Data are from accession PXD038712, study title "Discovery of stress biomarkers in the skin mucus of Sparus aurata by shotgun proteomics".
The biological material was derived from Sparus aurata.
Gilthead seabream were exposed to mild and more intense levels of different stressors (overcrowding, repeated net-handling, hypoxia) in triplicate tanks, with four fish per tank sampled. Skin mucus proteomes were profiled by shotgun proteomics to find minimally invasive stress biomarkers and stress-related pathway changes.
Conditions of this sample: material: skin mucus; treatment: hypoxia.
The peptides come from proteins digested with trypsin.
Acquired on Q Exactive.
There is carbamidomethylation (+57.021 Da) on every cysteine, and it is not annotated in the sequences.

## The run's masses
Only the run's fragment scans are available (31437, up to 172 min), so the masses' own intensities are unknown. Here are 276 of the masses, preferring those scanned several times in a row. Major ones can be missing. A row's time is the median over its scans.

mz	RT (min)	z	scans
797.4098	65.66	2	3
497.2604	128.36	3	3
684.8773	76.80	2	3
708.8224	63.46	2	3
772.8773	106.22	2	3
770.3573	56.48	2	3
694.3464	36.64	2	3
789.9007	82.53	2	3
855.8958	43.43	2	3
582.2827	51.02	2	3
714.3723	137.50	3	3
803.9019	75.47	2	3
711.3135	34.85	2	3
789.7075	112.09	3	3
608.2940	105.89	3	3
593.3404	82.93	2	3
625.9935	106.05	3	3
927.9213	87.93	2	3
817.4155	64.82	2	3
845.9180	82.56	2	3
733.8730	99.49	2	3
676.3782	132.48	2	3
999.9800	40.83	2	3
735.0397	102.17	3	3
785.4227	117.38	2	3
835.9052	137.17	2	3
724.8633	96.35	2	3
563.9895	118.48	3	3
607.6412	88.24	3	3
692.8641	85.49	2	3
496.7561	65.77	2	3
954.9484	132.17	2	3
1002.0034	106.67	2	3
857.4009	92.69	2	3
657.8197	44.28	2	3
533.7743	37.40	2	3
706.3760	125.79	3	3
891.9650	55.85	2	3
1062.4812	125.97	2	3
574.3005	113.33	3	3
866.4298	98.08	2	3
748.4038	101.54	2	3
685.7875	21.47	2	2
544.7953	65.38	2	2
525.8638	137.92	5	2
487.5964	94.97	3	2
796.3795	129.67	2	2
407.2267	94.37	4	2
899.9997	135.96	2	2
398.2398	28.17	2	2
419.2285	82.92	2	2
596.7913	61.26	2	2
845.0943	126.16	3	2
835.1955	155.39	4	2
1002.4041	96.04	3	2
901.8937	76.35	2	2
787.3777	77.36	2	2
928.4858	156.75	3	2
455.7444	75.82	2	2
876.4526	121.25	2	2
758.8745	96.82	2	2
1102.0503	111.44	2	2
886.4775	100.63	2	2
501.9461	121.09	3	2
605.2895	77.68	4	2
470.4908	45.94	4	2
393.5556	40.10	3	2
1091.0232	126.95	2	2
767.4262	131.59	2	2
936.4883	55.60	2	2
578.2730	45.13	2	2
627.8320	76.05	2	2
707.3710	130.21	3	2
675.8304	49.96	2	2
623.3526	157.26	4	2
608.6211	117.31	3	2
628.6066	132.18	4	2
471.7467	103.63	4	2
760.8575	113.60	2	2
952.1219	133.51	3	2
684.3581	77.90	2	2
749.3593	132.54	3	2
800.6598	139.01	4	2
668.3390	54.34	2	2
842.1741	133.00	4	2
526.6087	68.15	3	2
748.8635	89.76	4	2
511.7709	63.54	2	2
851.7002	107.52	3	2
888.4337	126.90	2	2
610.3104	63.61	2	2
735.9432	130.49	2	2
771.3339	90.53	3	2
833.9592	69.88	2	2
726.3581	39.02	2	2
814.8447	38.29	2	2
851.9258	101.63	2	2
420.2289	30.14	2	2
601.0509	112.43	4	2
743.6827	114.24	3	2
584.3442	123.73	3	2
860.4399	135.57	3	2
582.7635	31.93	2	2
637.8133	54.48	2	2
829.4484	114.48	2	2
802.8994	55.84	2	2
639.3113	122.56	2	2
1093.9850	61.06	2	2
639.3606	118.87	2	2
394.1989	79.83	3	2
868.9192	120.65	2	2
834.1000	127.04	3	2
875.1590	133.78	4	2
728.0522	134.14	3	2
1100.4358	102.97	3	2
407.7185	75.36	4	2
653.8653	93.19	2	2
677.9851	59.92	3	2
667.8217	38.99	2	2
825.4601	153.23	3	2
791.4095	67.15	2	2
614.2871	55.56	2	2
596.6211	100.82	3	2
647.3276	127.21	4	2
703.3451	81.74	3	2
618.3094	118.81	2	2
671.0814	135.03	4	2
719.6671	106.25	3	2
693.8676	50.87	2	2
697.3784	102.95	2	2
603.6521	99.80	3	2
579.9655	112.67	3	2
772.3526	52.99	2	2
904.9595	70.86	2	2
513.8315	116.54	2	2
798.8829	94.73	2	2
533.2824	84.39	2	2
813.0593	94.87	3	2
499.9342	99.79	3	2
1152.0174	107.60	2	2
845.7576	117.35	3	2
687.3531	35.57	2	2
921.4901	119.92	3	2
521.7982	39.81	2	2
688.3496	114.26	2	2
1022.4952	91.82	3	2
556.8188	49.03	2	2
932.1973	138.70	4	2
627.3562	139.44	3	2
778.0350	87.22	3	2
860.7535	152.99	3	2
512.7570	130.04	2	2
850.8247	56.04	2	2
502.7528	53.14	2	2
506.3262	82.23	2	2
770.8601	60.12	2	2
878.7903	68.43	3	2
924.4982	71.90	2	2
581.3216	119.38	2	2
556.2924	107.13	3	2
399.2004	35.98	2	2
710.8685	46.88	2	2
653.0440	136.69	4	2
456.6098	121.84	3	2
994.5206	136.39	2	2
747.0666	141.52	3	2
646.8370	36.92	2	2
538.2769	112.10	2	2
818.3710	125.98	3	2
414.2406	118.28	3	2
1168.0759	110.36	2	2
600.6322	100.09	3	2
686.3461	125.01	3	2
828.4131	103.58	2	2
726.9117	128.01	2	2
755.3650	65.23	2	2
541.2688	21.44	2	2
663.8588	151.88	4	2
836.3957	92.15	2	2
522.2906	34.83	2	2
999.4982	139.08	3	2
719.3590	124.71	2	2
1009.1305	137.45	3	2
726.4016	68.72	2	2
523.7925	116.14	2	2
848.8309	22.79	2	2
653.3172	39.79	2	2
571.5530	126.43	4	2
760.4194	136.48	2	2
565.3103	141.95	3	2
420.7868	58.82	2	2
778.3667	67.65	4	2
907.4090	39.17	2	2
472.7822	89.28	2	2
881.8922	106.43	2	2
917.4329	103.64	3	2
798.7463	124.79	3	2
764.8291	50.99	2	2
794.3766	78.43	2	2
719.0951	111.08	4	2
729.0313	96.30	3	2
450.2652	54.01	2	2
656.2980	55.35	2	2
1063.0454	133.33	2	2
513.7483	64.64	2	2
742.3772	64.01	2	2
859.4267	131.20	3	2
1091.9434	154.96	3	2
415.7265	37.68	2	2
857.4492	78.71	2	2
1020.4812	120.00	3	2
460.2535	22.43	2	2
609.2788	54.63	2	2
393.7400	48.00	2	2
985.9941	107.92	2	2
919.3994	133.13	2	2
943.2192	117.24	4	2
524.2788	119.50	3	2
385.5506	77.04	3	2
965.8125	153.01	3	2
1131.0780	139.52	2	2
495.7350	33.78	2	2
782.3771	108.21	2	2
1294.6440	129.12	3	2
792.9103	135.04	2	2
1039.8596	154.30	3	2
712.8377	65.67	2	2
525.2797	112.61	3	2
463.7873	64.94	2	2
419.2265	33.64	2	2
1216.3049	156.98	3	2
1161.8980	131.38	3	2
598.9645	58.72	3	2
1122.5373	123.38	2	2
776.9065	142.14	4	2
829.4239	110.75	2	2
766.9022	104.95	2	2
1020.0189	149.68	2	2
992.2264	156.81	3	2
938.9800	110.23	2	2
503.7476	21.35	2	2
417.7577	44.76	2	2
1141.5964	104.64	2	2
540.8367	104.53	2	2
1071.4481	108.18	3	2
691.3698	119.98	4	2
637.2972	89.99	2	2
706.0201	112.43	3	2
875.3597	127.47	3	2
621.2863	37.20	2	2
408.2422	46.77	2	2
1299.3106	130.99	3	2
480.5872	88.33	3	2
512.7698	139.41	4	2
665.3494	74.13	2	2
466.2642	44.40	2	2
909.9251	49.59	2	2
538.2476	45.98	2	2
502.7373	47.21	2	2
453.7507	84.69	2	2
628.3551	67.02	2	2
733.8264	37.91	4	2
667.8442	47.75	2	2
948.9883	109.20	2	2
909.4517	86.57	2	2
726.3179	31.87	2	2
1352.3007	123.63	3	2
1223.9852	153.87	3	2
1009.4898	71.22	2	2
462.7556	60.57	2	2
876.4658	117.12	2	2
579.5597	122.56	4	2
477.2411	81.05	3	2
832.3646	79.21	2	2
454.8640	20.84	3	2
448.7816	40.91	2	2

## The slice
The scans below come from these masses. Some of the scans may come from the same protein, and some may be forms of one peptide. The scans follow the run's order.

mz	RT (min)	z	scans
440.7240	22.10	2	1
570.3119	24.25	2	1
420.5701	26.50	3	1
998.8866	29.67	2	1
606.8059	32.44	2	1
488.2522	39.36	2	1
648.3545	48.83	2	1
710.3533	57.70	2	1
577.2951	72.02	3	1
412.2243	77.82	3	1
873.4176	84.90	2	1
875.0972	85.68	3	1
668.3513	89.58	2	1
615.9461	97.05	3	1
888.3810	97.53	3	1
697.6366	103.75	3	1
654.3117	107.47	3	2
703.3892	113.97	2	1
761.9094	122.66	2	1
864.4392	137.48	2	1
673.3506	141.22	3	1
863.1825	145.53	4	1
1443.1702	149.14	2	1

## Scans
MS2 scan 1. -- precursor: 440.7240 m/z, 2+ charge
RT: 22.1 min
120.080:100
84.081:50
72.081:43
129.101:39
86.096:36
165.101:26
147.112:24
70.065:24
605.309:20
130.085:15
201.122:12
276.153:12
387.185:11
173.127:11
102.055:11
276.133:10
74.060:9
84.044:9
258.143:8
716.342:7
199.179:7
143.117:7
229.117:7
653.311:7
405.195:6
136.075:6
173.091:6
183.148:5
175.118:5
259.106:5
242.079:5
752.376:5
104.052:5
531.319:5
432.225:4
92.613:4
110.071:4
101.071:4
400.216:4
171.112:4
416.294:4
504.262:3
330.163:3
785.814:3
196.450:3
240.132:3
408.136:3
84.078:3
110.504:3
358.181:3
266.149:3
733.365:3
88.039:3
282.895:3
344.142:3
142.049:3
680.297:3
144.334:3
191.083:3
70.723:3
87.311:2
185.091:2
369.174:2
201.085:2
Peak assignments: 147.112 y1 +K, 276.153 y2 +E, 405.195 y3 +E, 504.262 y4 +V, 605.309 y5 +T, 733.365 y6 +Q, 276.133 b2 +FQ, 129.101 y1-H2O, 130.085 y1-NH3, 258.143 y2-H2O, 387.185 y3-H2O, 716.342 y6-NH3, 358.181 y6-H2O^2, 259.106 b2-NH3, 173.127 int TV-CO, 201.122 int TV, 229.117 int VE, 330.163 int TVE, 72.081 immonium V, 74.060 immonium T, 84.044 immonium E-H2O, 84.081 immonium K-NH3, 101.071 immonium Q, 102.055 immonium E, 120.080 immonium F
First choice: FQTVEEK (prob. 0.99)

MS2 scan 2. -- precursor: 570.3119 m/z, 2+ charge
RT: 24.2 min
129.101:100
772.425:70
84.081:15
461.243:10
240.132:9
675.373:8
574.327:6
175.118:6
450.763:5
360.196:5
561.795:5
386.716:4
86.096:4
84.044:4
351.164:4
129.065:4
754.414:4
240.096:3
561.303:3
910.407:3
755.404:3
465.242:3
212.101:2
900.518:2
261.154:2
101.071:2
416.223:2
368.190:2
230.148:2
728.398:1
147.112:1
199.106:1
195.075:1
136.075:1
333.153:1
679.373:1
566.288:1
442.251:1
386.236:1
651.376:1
Peak assignments: 175.118 y1 +R, 360.196 y3 +GQ, 461.243 y4 +T, 574.327 y5 +L, 675.373 y6 +T, 772.425 y7 +P, 386.716 y7^2, 900.518 y8 +K, 450.763 y8^2, 240.096 b2 +(-17.03)-QQ, 368.190 b3 +K, 465.242 b4 +P, 566.288 b5 +T, 679.373 b6 +L, 754.414 y7-H2O, 755.404 y7-NH3, 442.251 y8-NH3^2, 351.164 b3-NH3, 84.044 a1, 212.101 a2, 651.376 a6, 561.303 precursor-H2O^2, 561.795 precursor-NH3^2, 199.106 int PT, 84.081 immonium K-NH3, 86.096 immonium L/I, 101.071 immonium Q
First choice: (-17.03)-QQKPTLTGQR (prob. 0.99)

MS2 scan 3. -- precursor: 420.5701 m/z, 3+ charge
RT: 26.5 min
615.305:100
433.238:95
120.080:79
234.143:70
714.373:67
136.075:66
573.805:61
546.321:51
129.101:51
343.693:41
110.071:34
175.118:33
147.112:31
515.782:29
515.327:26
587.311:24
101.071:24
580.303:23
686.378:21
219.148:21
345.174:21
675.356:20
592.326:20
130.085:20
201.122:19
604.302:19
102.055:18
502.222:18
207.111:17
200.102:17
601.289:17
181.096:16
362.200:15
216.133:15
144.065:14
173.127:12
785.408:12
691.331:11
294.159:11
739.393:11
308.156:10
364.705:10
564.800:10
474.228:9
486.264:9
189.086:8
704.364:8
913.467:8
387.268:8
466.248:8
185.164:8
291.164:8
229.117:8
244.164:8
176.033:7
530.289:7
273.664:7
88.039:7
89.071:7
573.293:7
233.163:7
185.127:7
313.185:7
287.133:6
Peak assignments: 147.112 y1 +K, 234.143 y2 +S, 362.200 y3 +Q, 433.238 y4 +A, 546.321 y5 +I, 273.664 y5^2, 530.289 y9^2, 573.805 y10^2 +S, 201.122 b2 +LS, 486.264 b4 +RE, 615.305 b5 +E, 308.156 b5^2, 714.373 b6 +V, 129.101 y1-H2O, 130.085 y1-NH3, 216.133 y2-H2O, 345.174 y3-NH3, 564.800 y10-H2O^2, 173.127 a2, 587.311 a5, 686.378 a6, 185.127 int IA, 200.102 int AQ, 229.117 int EV, 287.133 int AQS, 313.185 int IAQ, 502.222 int SREE, 101.071 immonium Q, 102.055 immonium E
First choice: LSREEVIAQSK (prob. 0.99)

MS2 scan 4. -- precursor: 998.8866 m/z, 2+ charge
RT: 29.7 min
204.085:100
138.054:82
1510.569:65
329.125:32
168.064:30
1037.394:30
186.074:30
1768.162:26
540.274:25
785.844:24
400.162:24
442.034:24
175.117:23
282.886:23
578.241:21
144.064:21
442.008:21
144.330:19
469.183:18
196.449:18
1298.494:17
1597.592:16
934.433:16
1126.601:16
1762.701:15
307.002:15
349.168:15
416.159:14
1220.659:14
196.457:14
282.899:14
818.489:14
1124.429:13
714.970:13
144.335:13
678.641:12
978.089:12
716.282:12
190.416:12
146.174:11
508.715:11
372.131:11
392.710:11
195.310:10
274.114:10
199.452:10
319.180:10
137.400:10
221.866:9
Peak assignments: 349.168 y3 +SDK, 578.241 y5 +ND, 1037.394 y9, 1124.429 y10 +S, 1298.494 y12 +SS, 1510.569 y14 +PD, 1597.592 y15 +S, 329.125 b3 +APC, 400.162 b4 +A, 469.183 b5-H2O, 416.159 int PCAS
First choice: APCASPDSSSPMACNDSDK (prob. 0.90)

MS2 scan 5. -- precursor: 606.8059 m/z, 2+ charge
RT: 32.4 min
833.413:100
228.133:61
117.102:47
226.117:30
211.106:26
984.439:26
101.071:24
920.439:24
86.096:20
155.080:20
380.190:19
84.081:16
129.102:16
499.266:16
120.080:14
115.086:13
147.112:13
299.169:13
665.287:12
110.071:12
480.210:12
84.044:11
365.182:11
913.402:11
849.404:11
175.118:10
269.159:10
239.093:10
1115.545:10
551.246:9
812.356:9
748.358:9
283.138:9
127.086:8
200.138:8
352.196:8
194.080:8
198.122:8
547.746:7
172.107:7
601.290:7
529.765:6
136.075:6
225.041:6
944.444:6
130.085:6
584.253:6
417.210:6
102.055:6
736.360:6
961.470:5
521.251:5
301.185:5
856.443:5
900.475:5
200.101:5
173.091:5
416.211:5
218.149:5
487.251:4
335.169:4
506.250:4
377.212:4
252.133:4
Peak assignments: 175.118 y1 +R, 377.212 y3 +TT, 506.250 y4 +E, 736.360 y6 +MV, 833.413 y7 +P, 417.210 y7^2, 961.470 y8 +Q, 529.765 y9^2 +P, 1115.545 y10 +G, 155.080 b2 +PG, 252.133 b3 +P, 380.190 b4 +Q, 944.444 y8-NH3, 521.251 y9-NH3^2, 127.086 a2, 352.196 a4, 283.138 int GPQ, 84.044 immonium E-H2O, 101.071 immonium Q, 102.055 immonium E
First choice: PGPQPMVETTR (prob. 0.99)

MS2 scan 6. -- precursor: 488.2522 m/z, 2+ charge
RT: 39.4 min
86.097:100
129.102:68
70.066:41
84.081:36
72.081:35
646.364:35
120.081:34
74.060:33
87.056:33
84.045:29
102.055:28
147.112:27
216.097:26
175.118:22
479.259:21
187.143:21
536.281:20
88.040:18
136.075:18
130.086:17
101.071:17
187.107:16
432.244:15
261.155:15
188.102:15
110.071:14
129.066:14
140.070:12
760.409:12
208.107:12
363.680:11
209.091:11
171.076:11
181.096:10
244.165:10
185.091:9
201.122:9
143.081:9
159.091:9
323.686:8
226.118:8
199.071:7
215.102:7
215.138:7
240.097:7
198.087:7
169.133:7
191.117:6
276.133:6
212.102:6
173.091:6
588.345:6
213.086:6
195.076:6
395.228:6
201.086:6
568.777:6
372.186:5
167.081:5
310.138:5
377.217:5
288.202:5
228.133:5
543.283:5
Peak assignments: 175.118 y1 +R, 288.202 y2 +L, 646.364 y5 +PNF, 323.686 y5^2, 760.409 y6 +N, 216.097 b2 +NT, 198.087 b2-H2O, 199.071 b2-NH3, 87.056 a1, 188.102 a2, 70.066 immonium P, 74.060 immonium T, 86.097 immonium L/I, 120.081 immonium F
First choice: NTNPNFLR (prob. 0.95)

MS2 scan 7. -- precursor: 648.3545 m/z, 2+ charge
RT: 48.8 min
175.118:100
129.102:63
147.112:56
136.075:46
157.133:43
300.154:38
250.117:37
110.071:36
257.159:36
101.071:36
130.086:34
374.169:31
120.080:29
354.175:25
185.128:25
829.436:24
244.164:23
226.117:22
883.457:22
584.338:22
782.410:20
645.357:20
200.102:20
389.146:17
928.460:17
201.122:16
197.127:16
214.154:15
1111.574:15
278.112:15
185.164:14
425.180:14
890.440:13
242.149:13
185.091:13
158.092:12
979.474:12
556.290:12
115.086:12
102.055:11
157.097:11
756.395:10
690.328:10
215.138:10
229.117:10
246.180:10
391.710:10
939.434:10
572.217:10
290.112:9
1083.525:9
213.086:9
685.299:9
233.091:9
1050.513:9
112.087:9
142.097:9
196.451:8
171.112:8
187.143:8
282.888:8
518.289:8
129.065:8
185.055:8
Peak assignments: 147.112 y1 +K, 246.180 y2 +V, 645.357 y6, 782.410 y7 +H, 391.710 y7^2, 883.457 y8 +T, 1111.574 y10 +DL, 556.290 y10^2, 185.128 b2 +AL, 300.154 b3 +D, 979.474 b9, 1050.513 b10 +A, 129.102 y1-H2O, 130.086 y1-NH3, 157.133 a2, 101.071 immonium Q, 102.055 immonium E, 110.071 immonium H
First choice: ALDLTHAQEAVK (prob. 0.99)

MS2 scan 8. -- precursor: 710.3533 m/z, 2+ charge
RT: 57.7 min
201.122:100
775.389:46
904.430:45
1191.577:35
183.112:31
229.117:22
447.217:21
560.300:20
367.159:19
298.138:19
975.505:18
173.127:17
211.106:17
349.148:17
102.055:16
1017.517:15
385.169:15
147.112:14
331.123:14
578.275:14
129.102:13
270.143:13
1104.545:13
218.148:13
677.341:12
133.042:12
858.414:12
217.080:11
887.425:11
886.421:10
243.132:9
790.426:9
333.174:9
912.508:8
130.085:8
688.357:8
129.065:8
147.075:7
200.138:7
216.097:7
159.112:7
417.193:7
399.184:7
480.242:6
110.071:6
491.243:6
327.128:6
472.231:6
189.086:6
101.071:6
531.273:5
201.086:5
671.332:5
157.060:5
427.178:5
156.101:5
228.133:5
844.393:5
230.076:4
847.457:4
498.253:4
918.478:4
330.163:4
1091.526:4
Peak assignments: 147.112 y1 +K, 218.148 y2 +A, 333.174 y3 +D, 447.217 y4 +N, 560.300 y5 +L, 688.357 y6 +Q, 775.389 y7 +S, 904.430 y8 +E, 1017.517 y9 +L, 1104.545 y10 +S, 1191.577 y11 +S, 229.117 b2 +EV, 129.102 y1-H2O, 130.085 y1-NH3, 200.138 y2-H2O, 671.332 y6-NH3, 886.421 y8-H2O, 211.106 b2-H2O, 298.138 b3-H2O, 385.169 b4-H2O, 498.253 b5-H2O, 102.055 a1, 201.122 a2, 189.086 int ES-CO, 216.097 int SQ, 217.080 int ES, 228.133 int LN, 230.076 int ND, 243.132 int LE, 330.163 int SLE, 417.193 int SSLE, 101.071 immonium Q, 887.425 y8-H2O 13C
First choice: EVSSLESQLNDAK (prob. 0.99)

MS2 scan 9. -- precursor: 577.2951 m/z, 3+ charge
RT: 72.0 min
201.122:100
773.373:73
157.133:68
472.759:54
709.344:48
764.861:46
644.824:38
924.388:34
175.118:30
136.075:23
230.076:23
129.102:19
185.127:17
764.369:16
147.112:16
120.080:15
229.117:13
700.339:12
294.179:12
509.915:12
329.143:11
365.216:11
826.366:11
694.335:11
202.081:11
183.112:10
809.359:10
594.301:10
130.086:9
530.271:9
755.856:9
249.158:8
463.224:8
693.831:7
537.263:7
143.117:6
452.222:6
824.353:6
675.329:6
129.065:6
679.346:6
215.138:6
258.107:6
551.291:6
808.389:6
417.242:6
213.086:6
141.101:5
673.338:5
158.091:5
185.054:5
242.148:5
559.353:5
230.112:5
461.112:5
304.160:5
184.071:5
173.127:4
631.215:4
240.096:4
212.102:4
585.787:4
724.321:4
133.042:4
Peak assignments: 175.118 y1 +R, 304.160 y2 +E, 417.242 y3 +L, 675.329 y5 +EE, 472.759 y7^2 +LR, 530.271 y8^2 +D, 594.301 y9^2 +Q, 644.824 y10^2 +T, 709.344 y11^2 +E, 773.373 y12^2 +Q, 185.127 b2 +AL, 158.091 y1-NH3, 585.787 y9-NH3^2, 700.339 y11-H2O^2, 764.369 y12-H2O^2, 764.861 y12-NH3^2, 157.133 a2, 201.122 int DL-CO, 212.102 int TQ-H2O, 229.117 int DL, 230.112 int TQ, 240.096 int QE-H2O, 242.148 int LQ, 258.107 int QE
First choice: ALQETQDLREELER (prob. 0.99)

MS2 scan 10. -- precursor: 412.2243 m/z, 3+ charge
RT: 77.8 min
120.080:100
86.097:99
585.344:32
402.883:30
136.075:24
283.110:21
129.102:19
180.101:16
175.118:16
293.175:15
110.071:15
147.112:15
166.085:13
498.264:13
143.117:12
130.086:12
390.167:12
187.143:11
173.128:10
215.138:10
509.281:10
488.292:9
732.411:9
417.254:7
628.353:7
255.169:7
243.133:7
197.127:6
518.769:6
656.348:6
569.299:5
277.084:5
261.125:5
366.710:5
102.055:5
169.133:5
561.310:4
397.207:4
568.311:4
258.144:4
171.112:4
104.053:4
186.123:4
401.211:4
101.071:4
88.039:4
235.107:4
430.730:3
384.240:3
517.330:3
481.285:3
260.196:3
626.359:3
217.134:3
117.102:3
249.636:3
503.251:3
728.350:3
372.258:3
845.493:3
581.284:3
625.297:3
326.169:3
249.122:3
Peak assignments: 175.118 y1 +R, 417.254 y3 +NK, 488.292 y4 +A, 585.344 y5 +P, 293.175 y5^2, 732.411 y6 +F, 366.710 y6^2, 845.493 y7 +L, 261.125 b2 +LM(+15.99), 390.167 b3 +E, 503.251 b4 +L, 568.311 y5-NH3, 197.127 b2-CH4SO, 326.169 b3-CH4SO, 215.138 int EL-CO, 243.133 int EL, 277.084 int M(+15.99)E, 86.097 immonium L/I, 102.055 immonium E, 104.053 immonium M, 120.080 immonium F
First choice: LM(+15.99)ELFPANKR (prob. 0.99)

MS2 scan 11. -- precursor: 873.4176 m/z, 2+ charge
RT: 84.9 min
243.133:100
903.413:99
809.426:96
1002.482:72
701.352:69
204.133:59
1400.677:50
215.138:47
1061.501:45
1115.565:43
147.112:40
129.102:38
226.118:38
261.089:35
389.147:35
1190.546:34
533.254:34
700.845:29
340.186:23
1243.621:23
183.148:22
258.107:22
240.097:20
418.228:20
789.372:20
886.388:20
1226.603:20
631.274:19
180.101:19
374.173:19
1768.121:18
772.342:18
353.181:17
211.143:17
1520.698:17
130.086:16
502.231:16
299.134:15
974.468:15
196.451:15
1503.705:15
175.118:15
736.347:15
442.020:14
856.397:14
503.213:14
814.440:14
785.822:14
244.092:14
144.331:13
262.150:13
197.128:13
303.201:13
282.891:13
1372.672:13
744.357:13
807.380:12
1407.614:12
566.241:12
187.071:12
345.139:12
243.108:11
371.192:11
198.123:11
Peak assignments: 147.112 y1 +K, 204.133 y2 +G, 303.201 y3 +V, 418.228 y4 +D, 533.254 y5 +D, 789.372 y7 +QQ, 903.413 y8 +N, 1002.482 y9 +V, 1115.565 y10 +L, 1243.621 y11 +Q, 1372.672 y12 +E, 1503.705 y13 +M, 243.133 b2 +LE, 374.173 b3 +M, 503.213 b4 +E, 631.274 b5 +Q, 744.357 b6 +L, 129.102 y1-H2O, 130.086 y1-NH3, 772.342 y7-NH3, 886.388 y8-NH3, 1226.603 y11-NH3, 215.138 a2, 240.097 int EQ-H2O, 243.108 int NQ, 244.092 int QD, 258.107 int EQ, 261.089 int EM, 353.181 int EQL-H2O, 371.192 int EQL, 389.147 int MEQ, 502.231 int MEQL
First choice: LEMEQLVNQQDDVGK (prob. 0.90)

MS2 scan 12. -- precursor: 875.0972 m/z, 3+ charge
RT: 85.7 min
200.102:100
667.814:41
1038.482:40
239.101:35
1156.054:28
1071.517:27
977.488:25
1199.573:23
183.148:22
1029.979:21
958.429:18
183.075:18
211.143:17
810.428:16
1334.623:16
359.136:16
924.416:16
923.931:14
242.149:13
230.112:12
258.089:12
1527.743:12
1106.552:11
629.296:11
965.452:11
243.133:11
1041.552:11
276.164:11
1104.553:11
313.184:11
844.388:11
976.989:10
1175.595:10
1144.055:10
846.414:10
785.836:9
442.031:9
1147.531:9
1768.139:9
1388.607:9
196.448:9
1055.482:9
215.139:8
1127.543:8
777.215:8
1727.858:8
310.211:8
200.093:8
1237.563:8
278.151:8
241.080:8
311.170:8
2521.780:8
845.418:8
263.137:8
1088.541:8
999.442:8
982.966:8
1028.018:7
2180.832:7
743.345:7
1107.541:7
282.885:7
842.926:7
Peak assignments: 629.296 y5, 743.345 y6 +N, 844.388 y7 +T, 958.429 y8 +N, 1071.517 y9 +L, 1199.573 y10 +Q, 1527.743 y13 +NTL, 1727.858 y15 +SL, 976.989 y17^2 +PQ, 1156.054 y20^2 +PCT, 200.102 b2 +AQ, 313.184 b3 +I, 1147.531 y20-NH3^2, 183.075 b2-NH3, 965.452 b9-H2O, 359.136 int PCT
First choice: AQIPCTPQSLNTLQLNTNSTEHR (prob. 0.99)

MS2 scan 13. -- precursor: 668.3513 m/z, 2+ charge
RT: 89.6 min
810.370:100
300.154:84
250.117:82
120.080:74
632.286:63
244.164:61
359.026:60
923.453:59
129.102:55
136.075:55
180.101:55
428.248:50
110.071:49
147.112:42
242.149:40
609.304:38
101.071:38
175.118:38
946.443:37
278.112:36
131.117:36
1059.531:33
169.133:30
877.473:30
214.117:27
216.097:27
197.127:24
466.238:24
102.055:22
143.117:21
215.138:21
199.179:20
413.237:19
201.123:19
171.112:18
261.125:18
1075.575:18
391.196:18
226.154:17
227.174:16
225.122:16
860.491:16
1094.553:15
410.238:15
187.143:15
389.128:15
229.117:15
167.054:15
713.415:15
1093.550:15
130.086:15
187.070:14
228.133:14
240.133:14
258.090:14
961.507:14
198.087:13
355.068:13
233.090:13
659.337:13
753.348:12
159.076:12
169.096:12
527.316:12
Peak assignments: 175.118 y1 +R, 466.238 y3 +QY, 753.348 y6 +TAD, 810.370 y7 +G, 923.453 y8 +L, 187.070 b2 +AD, 300.154 b3 +L, 413.237 b4 +L, 159.076 a2, 659.337 precursor-H2O^2, 101.071 immonium Q, 136.075 immonium Y
First choice: ADLLLGTADQYR (prob. 0.95)
Probable co-eluting peptide: IM(+15.99)NTFSVVPSPK (2+, m/z 668.35): 147.112 y1, 244.164 y2, 261.125 b2, 428.248 y4, 527.316 y5, 713.415 y7, 1075.575 y10

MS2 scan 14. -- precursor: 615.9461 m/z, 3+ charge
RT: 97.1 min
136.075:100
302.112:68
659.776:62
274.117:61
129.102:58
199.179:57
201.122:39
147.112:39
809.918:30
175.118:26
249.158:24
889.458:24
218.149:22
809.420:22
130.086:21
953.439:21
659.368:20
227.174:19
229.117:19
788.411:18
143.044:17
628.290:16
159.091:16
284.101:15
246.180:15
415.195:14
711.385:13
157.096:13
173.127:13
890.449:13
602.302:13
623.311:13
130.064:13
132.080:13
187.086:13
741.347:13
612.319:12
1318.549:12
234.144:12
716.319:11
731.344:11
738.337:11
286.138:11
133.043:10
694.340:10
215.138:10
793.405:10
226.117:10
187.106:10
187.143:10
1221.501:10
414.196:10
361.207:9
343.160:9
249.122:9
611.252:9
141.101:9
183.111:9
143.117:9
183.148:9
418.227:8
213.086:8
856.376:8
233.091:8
Peak assignments: 147.112 y1 +K, 218.149 y2 +A, 418.227 y4 +AE, 741.347 y7 +HAD, 856.376 y8 +D, 1221.501 y11 +SDY, 611.252 y11^2, 1318.549 y12 +P, 659.776 y12^2, 716.319 y13^2 +L, 302.112 b2 +DW, 415.195 b3 +I, 129.102 y1-H2O, 130.086 y1-NH3, 201.122 y2-NH3, 284.101 b2-H2O, 274.117 a2, 199.179 int IL-CO, 227.174 int IL, 136.075 immonium Y, 159.091 immonium W
First choice: DWILPSDYDHADAEAK (prob. 0.99)
Probable co-eluting peptide: VEGAGVDVNLTEANIDVK (3+, m/z 614.99): 229.117 b2, 246.180 y2, 286.138 b3, 361.207 y3, 414.196 b5, 628.290 b7, 659.368 y6, 788.411 y7, 889.458 y8

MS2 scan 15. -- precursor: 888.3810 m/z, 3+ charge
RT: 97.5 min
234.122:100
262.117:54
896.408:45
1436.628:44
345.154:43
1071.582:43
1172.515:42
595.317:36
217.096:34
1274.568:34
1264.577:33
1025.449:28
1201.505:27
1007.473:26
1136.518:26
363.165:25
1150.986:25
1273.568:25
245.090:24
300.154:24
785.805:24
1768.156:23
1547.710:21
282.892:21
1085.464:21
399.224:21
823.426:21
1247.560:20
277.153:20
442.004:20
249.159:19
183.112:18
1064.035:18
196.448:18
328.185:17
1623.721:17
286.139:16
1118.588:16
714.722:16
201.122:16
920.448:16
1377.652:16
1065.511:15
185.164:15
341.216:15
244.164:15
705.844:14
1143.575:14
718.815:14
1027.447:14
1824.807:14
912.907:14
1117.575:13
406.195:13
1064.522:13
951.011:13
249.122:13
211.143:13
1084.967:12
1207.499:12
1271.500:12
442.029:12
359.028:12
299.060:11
Peak assignments: 595.317 y4, 896.408 y7 +GED, 1025.449 y8 +E, 1172.515 y9 +F, 1273.568 y10 +T, 1436.628 y11 +Y, 718.815 y11^2, 1027.447 y17^2, 1084.967 y18^2 +D, 262.117 b2 +NF, 363.165 b3 +T, 245.090 b2-NH3, 345.154 b3-H2O, 234.122 a2, 1085.464 y18^2 13C, 1274.568 y10 13C
First choice: NFTMDTENSSVYTFEGEDYREK via the M+1 peak (prob. 0.90) or NFTMDTEN(+0.98)SSVYTFEGEDYREK (prob. 0.10)

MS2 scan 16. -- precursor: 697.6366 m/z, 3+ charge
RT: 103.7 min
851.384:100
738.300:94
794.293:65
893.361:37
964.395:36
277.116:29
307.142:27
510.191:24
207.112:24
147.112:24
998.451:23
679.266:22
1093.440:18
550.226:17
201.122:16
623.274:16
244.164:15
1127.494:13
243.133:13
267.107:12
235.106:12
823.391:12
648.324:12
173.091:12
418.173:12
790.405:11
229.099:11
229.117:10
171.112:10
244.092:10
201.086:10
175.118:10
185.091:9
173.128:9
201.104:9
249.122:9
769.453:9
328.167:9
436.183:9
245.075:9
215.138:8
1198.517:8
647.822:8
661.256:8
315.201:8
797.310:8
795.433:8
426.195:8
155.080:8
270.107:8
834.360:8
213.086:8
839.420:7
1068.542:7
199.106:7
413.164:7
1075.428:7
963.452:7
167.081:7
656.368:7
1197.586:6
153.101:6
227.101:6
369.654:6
Peak assignments: 147.112 y1 +K, 307.142 y2 +C, 436.183 y3 +E, 550.226 y4 +N, 679.266 y5 +E, 794.293 y6 +D, 893.361 y7 +V, 964.395 y8 +A, 1093.440 y9 +E, 267.107 b2 +HE, 510.191 b4 +NE, 623.274 b5 +I, 738.300 b6 +D, 369.654 b6^2, 851.384 b7 +L, 426.195 b7^2, 998.451 b8 +F, 1127.494 b9 +E, 418.173 y3-H2O, 661.256 y5-H2O, 1075.428 y9-H2O, 834.360 b7-NH3, 823.391 a7, 171.112 int AV, 173.091 int EA-CO, 201.086 int EA, 201.122 int ID-CO, 215.138 int EI-CO, 229.117 int ID, 243.133 int EI, 244.092 int EN, 245.075 int DE, 249.122 int FE-CO, 277.116 int FE
First choice: HENEIDLFEAVDENECK (prob. 0.99)

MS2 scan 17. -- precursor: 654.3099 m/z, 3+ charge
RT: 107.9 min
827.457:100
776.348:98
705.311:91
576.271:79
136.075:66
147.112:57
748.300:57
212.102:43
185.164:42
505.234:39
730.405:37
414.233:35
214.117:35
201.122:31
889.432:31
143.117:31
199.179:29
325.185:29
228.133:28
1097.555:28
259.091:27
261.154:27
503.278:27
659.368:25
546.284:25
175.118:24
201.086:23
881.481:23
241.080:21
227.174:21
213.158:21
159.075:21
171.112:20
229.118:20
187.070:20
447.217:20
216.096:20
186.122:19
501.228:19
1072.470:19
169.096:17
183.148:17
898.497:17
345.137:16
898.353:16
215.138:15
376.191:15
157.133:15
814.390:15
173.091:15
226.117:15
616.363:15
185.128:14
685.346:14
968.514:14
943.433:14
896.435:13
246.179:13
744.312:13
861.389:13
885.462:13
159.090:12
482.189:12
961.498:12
Peak assignments: 175.118 y1 +R, 376.191 y3 +NS, 505.234 y4 +E, 576.271 y5 +A, 705.311 y6 +E, 776.348 y7 +A, 889.432 y8 +L, 228.133 b2 +VQ, 685.346 b6, 814.390 b7 +E, 943.433 b8 +E, 1072.470 b9 +E, 501.228 y9-NH3^2, 345.137 int TQD
First choice: VQTQDLEEELAEAENSR (prob. 0.99)

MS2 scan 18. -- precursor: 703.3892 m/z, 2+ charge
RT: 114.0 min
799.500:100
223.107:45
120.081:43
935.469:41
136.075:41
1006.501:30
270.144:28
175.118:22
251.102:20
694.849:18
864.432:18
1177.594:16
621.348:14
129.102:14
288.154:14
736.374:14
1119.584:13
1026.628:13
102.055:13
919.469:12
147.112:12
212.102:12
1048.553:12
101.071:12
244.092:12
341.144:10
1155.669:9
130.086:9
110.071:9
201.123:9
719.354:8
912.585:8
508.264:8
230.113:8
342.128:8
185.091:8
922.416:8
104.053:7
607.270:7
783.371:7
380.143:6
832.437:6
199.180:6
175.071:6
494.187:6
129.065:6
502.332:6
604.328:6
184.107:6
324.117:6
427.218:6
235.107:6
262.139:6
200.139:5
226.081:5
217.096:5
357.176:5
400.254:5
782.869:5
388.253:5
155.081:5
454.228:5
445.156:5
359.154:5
Peak assignments: 175.118 y1 +R, 502.332 y4 +LLT, 799.500 y7 +PTV, 400.254 y7^2, 912.585 y8 +L, 1026.628 y9 +N, 1155.669 y10 +E, 251.102 b2 +SY, 380.143 b3 +E, 494.187 b4 +N, 607.270 b5 +L, 223.107 a2, 357.176 int ENL, 454.228 int ENLP, 102.055 immonium E, 136.075 immonium Y
First choice: SYENLPTVLLTR (prob. 0.99)
Probable co-eluting peptide: SSILSSLDSELQK (2+, m/z 703.87): 147.112 y1, 175.071 b2, 288.154 b3, 388.253 y3, 604.328 y5, 719.354 y6, 832.437 y7, 919.469 y8, 1006.501 y9, 1119.584 y10

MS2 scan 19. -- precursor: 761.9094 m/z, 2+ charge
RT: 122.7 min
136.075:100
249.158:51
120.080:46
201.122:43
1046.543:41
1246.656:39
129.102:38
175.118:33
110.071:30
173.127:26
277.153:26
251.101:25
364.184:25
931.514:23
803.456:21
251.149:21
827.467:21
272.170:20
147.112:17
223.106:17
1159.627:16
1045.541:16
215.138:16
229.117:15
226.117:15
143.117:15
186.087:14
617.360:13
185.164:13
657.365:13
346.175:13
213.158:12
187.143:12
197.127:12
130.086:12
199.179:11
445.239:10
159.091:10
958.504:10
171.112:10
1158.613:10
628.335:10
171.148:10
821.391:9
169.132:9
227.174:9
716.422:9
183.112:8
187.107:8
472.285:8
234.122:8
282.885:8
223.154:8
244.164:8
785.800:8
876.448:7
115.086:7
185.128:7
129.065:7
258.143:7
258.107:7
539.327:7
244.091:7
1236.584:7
Peak assignments: 175.118 y1 +R, 617.360 y5, 716.422 y6 +V, 803.456 y7 +S, 931.514 y8 +Q, 1046.543 y9 +D, 1159.627 y10 +L, 1246.656 y11 +S, 277.153 b2 +YL, 364.184 b3 +S, 346.175 b3-H2O, 249.158 a2, 136.075 immonium Y
First choice: YLSLDQSVIELSR (prob. 0.99)

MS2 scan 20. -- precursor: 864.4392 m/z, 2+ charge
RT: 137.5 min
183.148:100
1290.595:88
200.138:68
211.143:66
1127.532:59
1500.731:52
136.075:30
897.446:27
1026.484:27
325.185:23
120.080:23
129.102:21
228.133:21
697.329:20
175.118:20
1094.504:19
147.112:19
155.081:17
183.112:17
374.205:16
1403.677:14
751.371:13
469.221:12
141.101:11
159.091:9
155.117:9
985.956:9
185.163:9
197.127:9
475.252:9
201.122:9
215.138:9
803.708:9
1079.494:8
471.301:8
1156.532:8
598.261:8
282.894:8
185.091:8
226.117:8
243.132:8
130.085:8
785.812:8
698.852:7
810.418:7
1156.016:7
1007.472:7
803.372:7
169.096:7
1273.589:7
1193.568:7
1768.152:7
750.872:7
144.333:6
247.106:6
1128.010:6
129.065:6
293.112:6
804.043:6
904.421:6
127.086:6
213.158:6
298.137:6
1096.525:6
Peak assignments: 175.118 y1 +R, 469.221 y3 +MY, 598.261 y4 +E, 697.329 y5 +V, 810.418 y6 +I, 897.446 y7 +S, 1026.484 y8 +E, 1127.532 y9 +T, 1290.595 y10 +Y, 1403.677 y11 +I, 1500.731 y12 +P, 750.872 y12^2, 228.133 b2 +NL, 325.185 b3 +P, 200.138 a2, 183.112 int SI-H2O, 183.148 int LP-CO, 185.163 int IV-CO, 201.122 int SI, 211.143 int LP, 213.158 int IV, 374.205 int PIY, 475.252 int PIYT, 136.075 immonium Y
First choice: NLPIYTESIVEMYR (prob. 0.99)

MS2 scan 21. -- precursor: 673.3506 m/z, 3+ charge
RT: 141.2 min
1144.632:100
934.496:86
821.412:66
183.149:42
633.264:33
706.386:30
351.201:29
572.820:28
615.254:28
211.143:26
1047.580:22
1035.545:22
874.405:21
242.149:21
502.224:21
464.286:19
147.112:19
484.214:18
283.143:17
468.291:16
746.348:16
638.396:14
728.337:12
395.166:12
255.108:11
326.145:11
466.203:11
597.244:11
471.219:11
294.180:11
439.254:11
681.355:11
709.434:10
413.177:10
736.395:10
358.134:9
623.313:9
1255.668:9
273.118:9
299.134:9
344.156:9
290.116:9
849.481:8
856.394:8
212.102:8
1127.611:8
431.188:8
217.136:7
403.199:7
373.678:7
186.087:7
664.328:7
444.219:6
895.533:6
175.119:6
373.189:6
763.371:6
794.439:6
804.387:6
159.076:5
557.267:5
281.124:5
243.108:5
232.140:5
Peak assignments: 147.112 y1 +K, 294.180 y2 +F, 351.201 y3 +G, 464.286 y4 +I, 706.386 y6 +NQ, 821.412 y7 +D, 934.496 y8 +L, 1047.580 y9 +L, 1144.632 y10 +P, 572.820 y10^2, 186.087 b3 +AGG, 273.118 b4 +S, 344.156 b5 +A, 431.188 b6 +S, 502.224 b7 +A, 633.264 b8 +M, 746.348 b9 +L, 874.405 b10 +Q, 804.387 y7-NH3, 1127.611 y10-NH3, 1255.668 y11-NH3, 255.108 b4-H2O, 326.145 b5-H2O, 413.177 b6-H2O, 484.214 b7-H2O, 615.254 b8-H2O, 728.337 b9-H2O, 856.394 b10-H2O, 159.076 int SA, 183.149 int PL-CO, 211.143 int PL, 242.149 int LQ, 243.108 int NQ, 290.116 int SAM, 358.134 int DNQ, 373.189 int MLQ, 403.199 int SAML, 439.254 int PLLD, 471.219 int LDNQ, 681.355 int PLLDNQ
First choice: AGGSASAMLQPLLDNQIGFK (prob. 0.99)

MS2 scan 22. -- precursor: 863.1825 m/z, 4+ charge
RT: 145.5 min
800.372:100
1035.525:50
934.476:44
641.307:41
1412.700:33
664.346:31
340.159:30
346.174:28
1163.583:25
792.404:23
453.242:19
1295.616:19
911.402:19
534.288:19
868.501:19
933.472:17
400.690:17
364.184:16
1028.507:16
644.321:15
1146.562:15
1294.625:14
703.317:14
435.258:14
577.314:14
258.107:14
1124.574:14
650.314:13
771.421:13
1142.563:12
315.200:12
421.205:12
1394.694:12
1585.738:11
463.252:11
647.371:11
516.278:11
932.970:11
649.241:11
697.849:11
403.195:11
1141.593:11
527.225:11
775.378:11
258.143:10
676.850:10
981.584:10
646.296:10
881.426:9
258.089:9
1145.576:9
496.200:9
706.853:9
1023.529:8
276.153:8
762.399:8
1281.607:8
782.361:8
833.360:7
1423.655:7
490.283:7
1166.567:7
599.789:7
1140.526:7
Peak assignments: 646.296 y6, 703.317 y7 +G, 800.372 y8 +P, 400.690 y8^2, 1142.563 y11 +TLQ, 1585.738 y15, 644.321 b6, 599.789 b10^2, 650.314 b11^2 +T, 1412.700 b12 +I, 706.853 b12^2, 932.970 b16^2, 782.361 y8-H2O, 911.402 y9-NH3, 641.307 b11-H2O^2, 1394.694 b12-H2O, 697.849 b12-H2O^2, 340.159 int PQN, 453.242 int IPQN, 496.200 int PGPED, 933.472 b16^2 13C
First choice: LGQHAHPFYFTIPQNLPCSVTLQPGPEDTGK (prob. 0.90)
Probable co-eluting peptide: LSYVALDFEQEMQTAAQSSTLEK (3+, m/z 863.75): 276.153 y2, 364.184 b3, 463.252 b4, 490.283 y4, 534.288 b5, 577.314 y5, 647.371 b6, 664.346 y6, 762.399 b7, 792.404 y7, 934.476 y9, 1035.525 y10, 1163.583 y11, 1166.567 b10, 1294.625 y12, 1423.655 y13

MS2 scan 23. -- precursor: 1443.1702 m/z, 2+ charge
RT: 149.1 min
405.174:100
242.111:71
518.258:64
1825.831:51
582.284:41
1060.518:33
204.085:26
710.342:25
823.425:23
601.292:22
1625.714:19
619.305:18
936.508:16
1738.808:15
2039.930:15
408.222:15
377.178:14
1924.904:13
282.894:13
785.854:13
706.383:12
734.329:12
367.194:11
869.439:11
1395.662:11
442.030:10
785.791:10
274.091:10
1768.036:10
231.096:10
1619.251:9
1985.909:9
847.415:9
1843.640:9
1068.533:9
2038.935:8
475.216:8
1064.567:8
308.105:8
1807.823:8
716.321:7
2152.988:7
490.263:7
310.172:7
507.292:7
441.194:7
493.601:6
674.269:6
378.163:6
Peak assignments: 408.222 y3 +FNK, 507.292 y4 +V, 706.383 y6 +AQ, 869.439 y7 +Y, 1068.533 y9 +QA, 1985.909 y17, 231.096 b2 +TE, 378.163 b3 +F, 490.263 y4-NH3
First choice: TEFCLFTAQEDLETMQAYAQVFNK via the M+1 peak (prob. 0.90)

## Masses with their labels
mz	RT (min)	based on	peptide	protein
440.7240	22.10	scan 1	FQTVEEK	RPL3
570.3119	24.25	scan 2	(-17.03)-QQKPTLTGQR	BZW1
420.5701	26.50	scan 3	LSREEVIAQSK	myh14
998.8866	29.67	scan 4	APCASPDSSSPMACNDSDK	PAWR
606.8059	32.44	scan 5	PGPQPMVETTR	ARRB2
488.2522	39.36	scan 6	NTNPNFLR	myh14
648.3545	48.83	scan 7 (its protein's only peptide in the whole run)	ALDLTHAQEAVK	ZBTB8OS (rests on one peptide)
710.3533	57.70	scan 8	EVSSLESQLNDAK	myh14
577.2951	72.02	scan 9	ALQETQDLREELER	myh14
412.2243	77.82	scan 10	LM(+15.99)ELFPANKR	BZW1
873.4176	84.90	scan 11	LEMEQLVNQQDDVGK	myh14
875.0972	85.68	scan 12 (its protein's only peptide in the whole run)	AQIPCTPQSLNTLQLNTNSTEHR	THOC6 (rests on one peptide)
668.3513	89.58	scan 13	ADLLLGTADQYR	myh14
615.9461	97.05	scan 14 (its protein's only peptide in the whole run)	DWILPSDYDHADAEAK	calub (rests on one peptide)
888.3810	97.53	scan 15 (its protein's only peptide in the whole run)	NFTMDTENSSVYTFEGEDYREK via the M+1 peak	SMARCA1 (rests on one peptide)
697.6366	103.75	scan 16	HENEIDLFEAVDENECK	ptges3b
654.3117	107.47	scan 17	VQTQDLEEELAEAENSR	myh14
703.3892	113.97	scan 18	SYENLPTVLLTR	tbce
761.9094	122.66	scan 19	YLSLDQSVIELSR	COG4
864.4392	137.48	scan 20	NLPIYTESIVEMYR	myh14
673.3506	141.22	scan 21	AGGSASAMLQPLLDNQIGFK	PSMB1
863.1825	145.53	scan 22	LGQHAHPFYFTIPQNLPCSVTLQPGPEDTGK	ARRB2
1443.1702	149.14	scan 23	TEFCLFTAQEDLETMQAYAQVFNK via the M+1 peak	BZW1

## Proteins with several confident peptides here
- Scans 2, 10 and 23: 3 peptides of Basic leucine zipper and W2 domains 1a (BZW1, A0A671YUH8). These scans cover residues 57-66, 156-179 and 278-287 of its 480 residues.
- Scans 3, 6, 8, 9, 11, 13, 17 and 20: 8 peptides of Myosin-10-like (myh14, A0A671X426). These scans cover residues 139-152, 314-325, 714-721, 1353-1365, 1535-1548, 1555-1569, 1590-1606 and 1710-1720 of its 2039 residues.
- Scans 5 and 22: 2 peptides of Arrestin beta 2 (ARRB2, A0A671VCX4). These scans cover residues 107-137 and 177-187 of its 405 residues.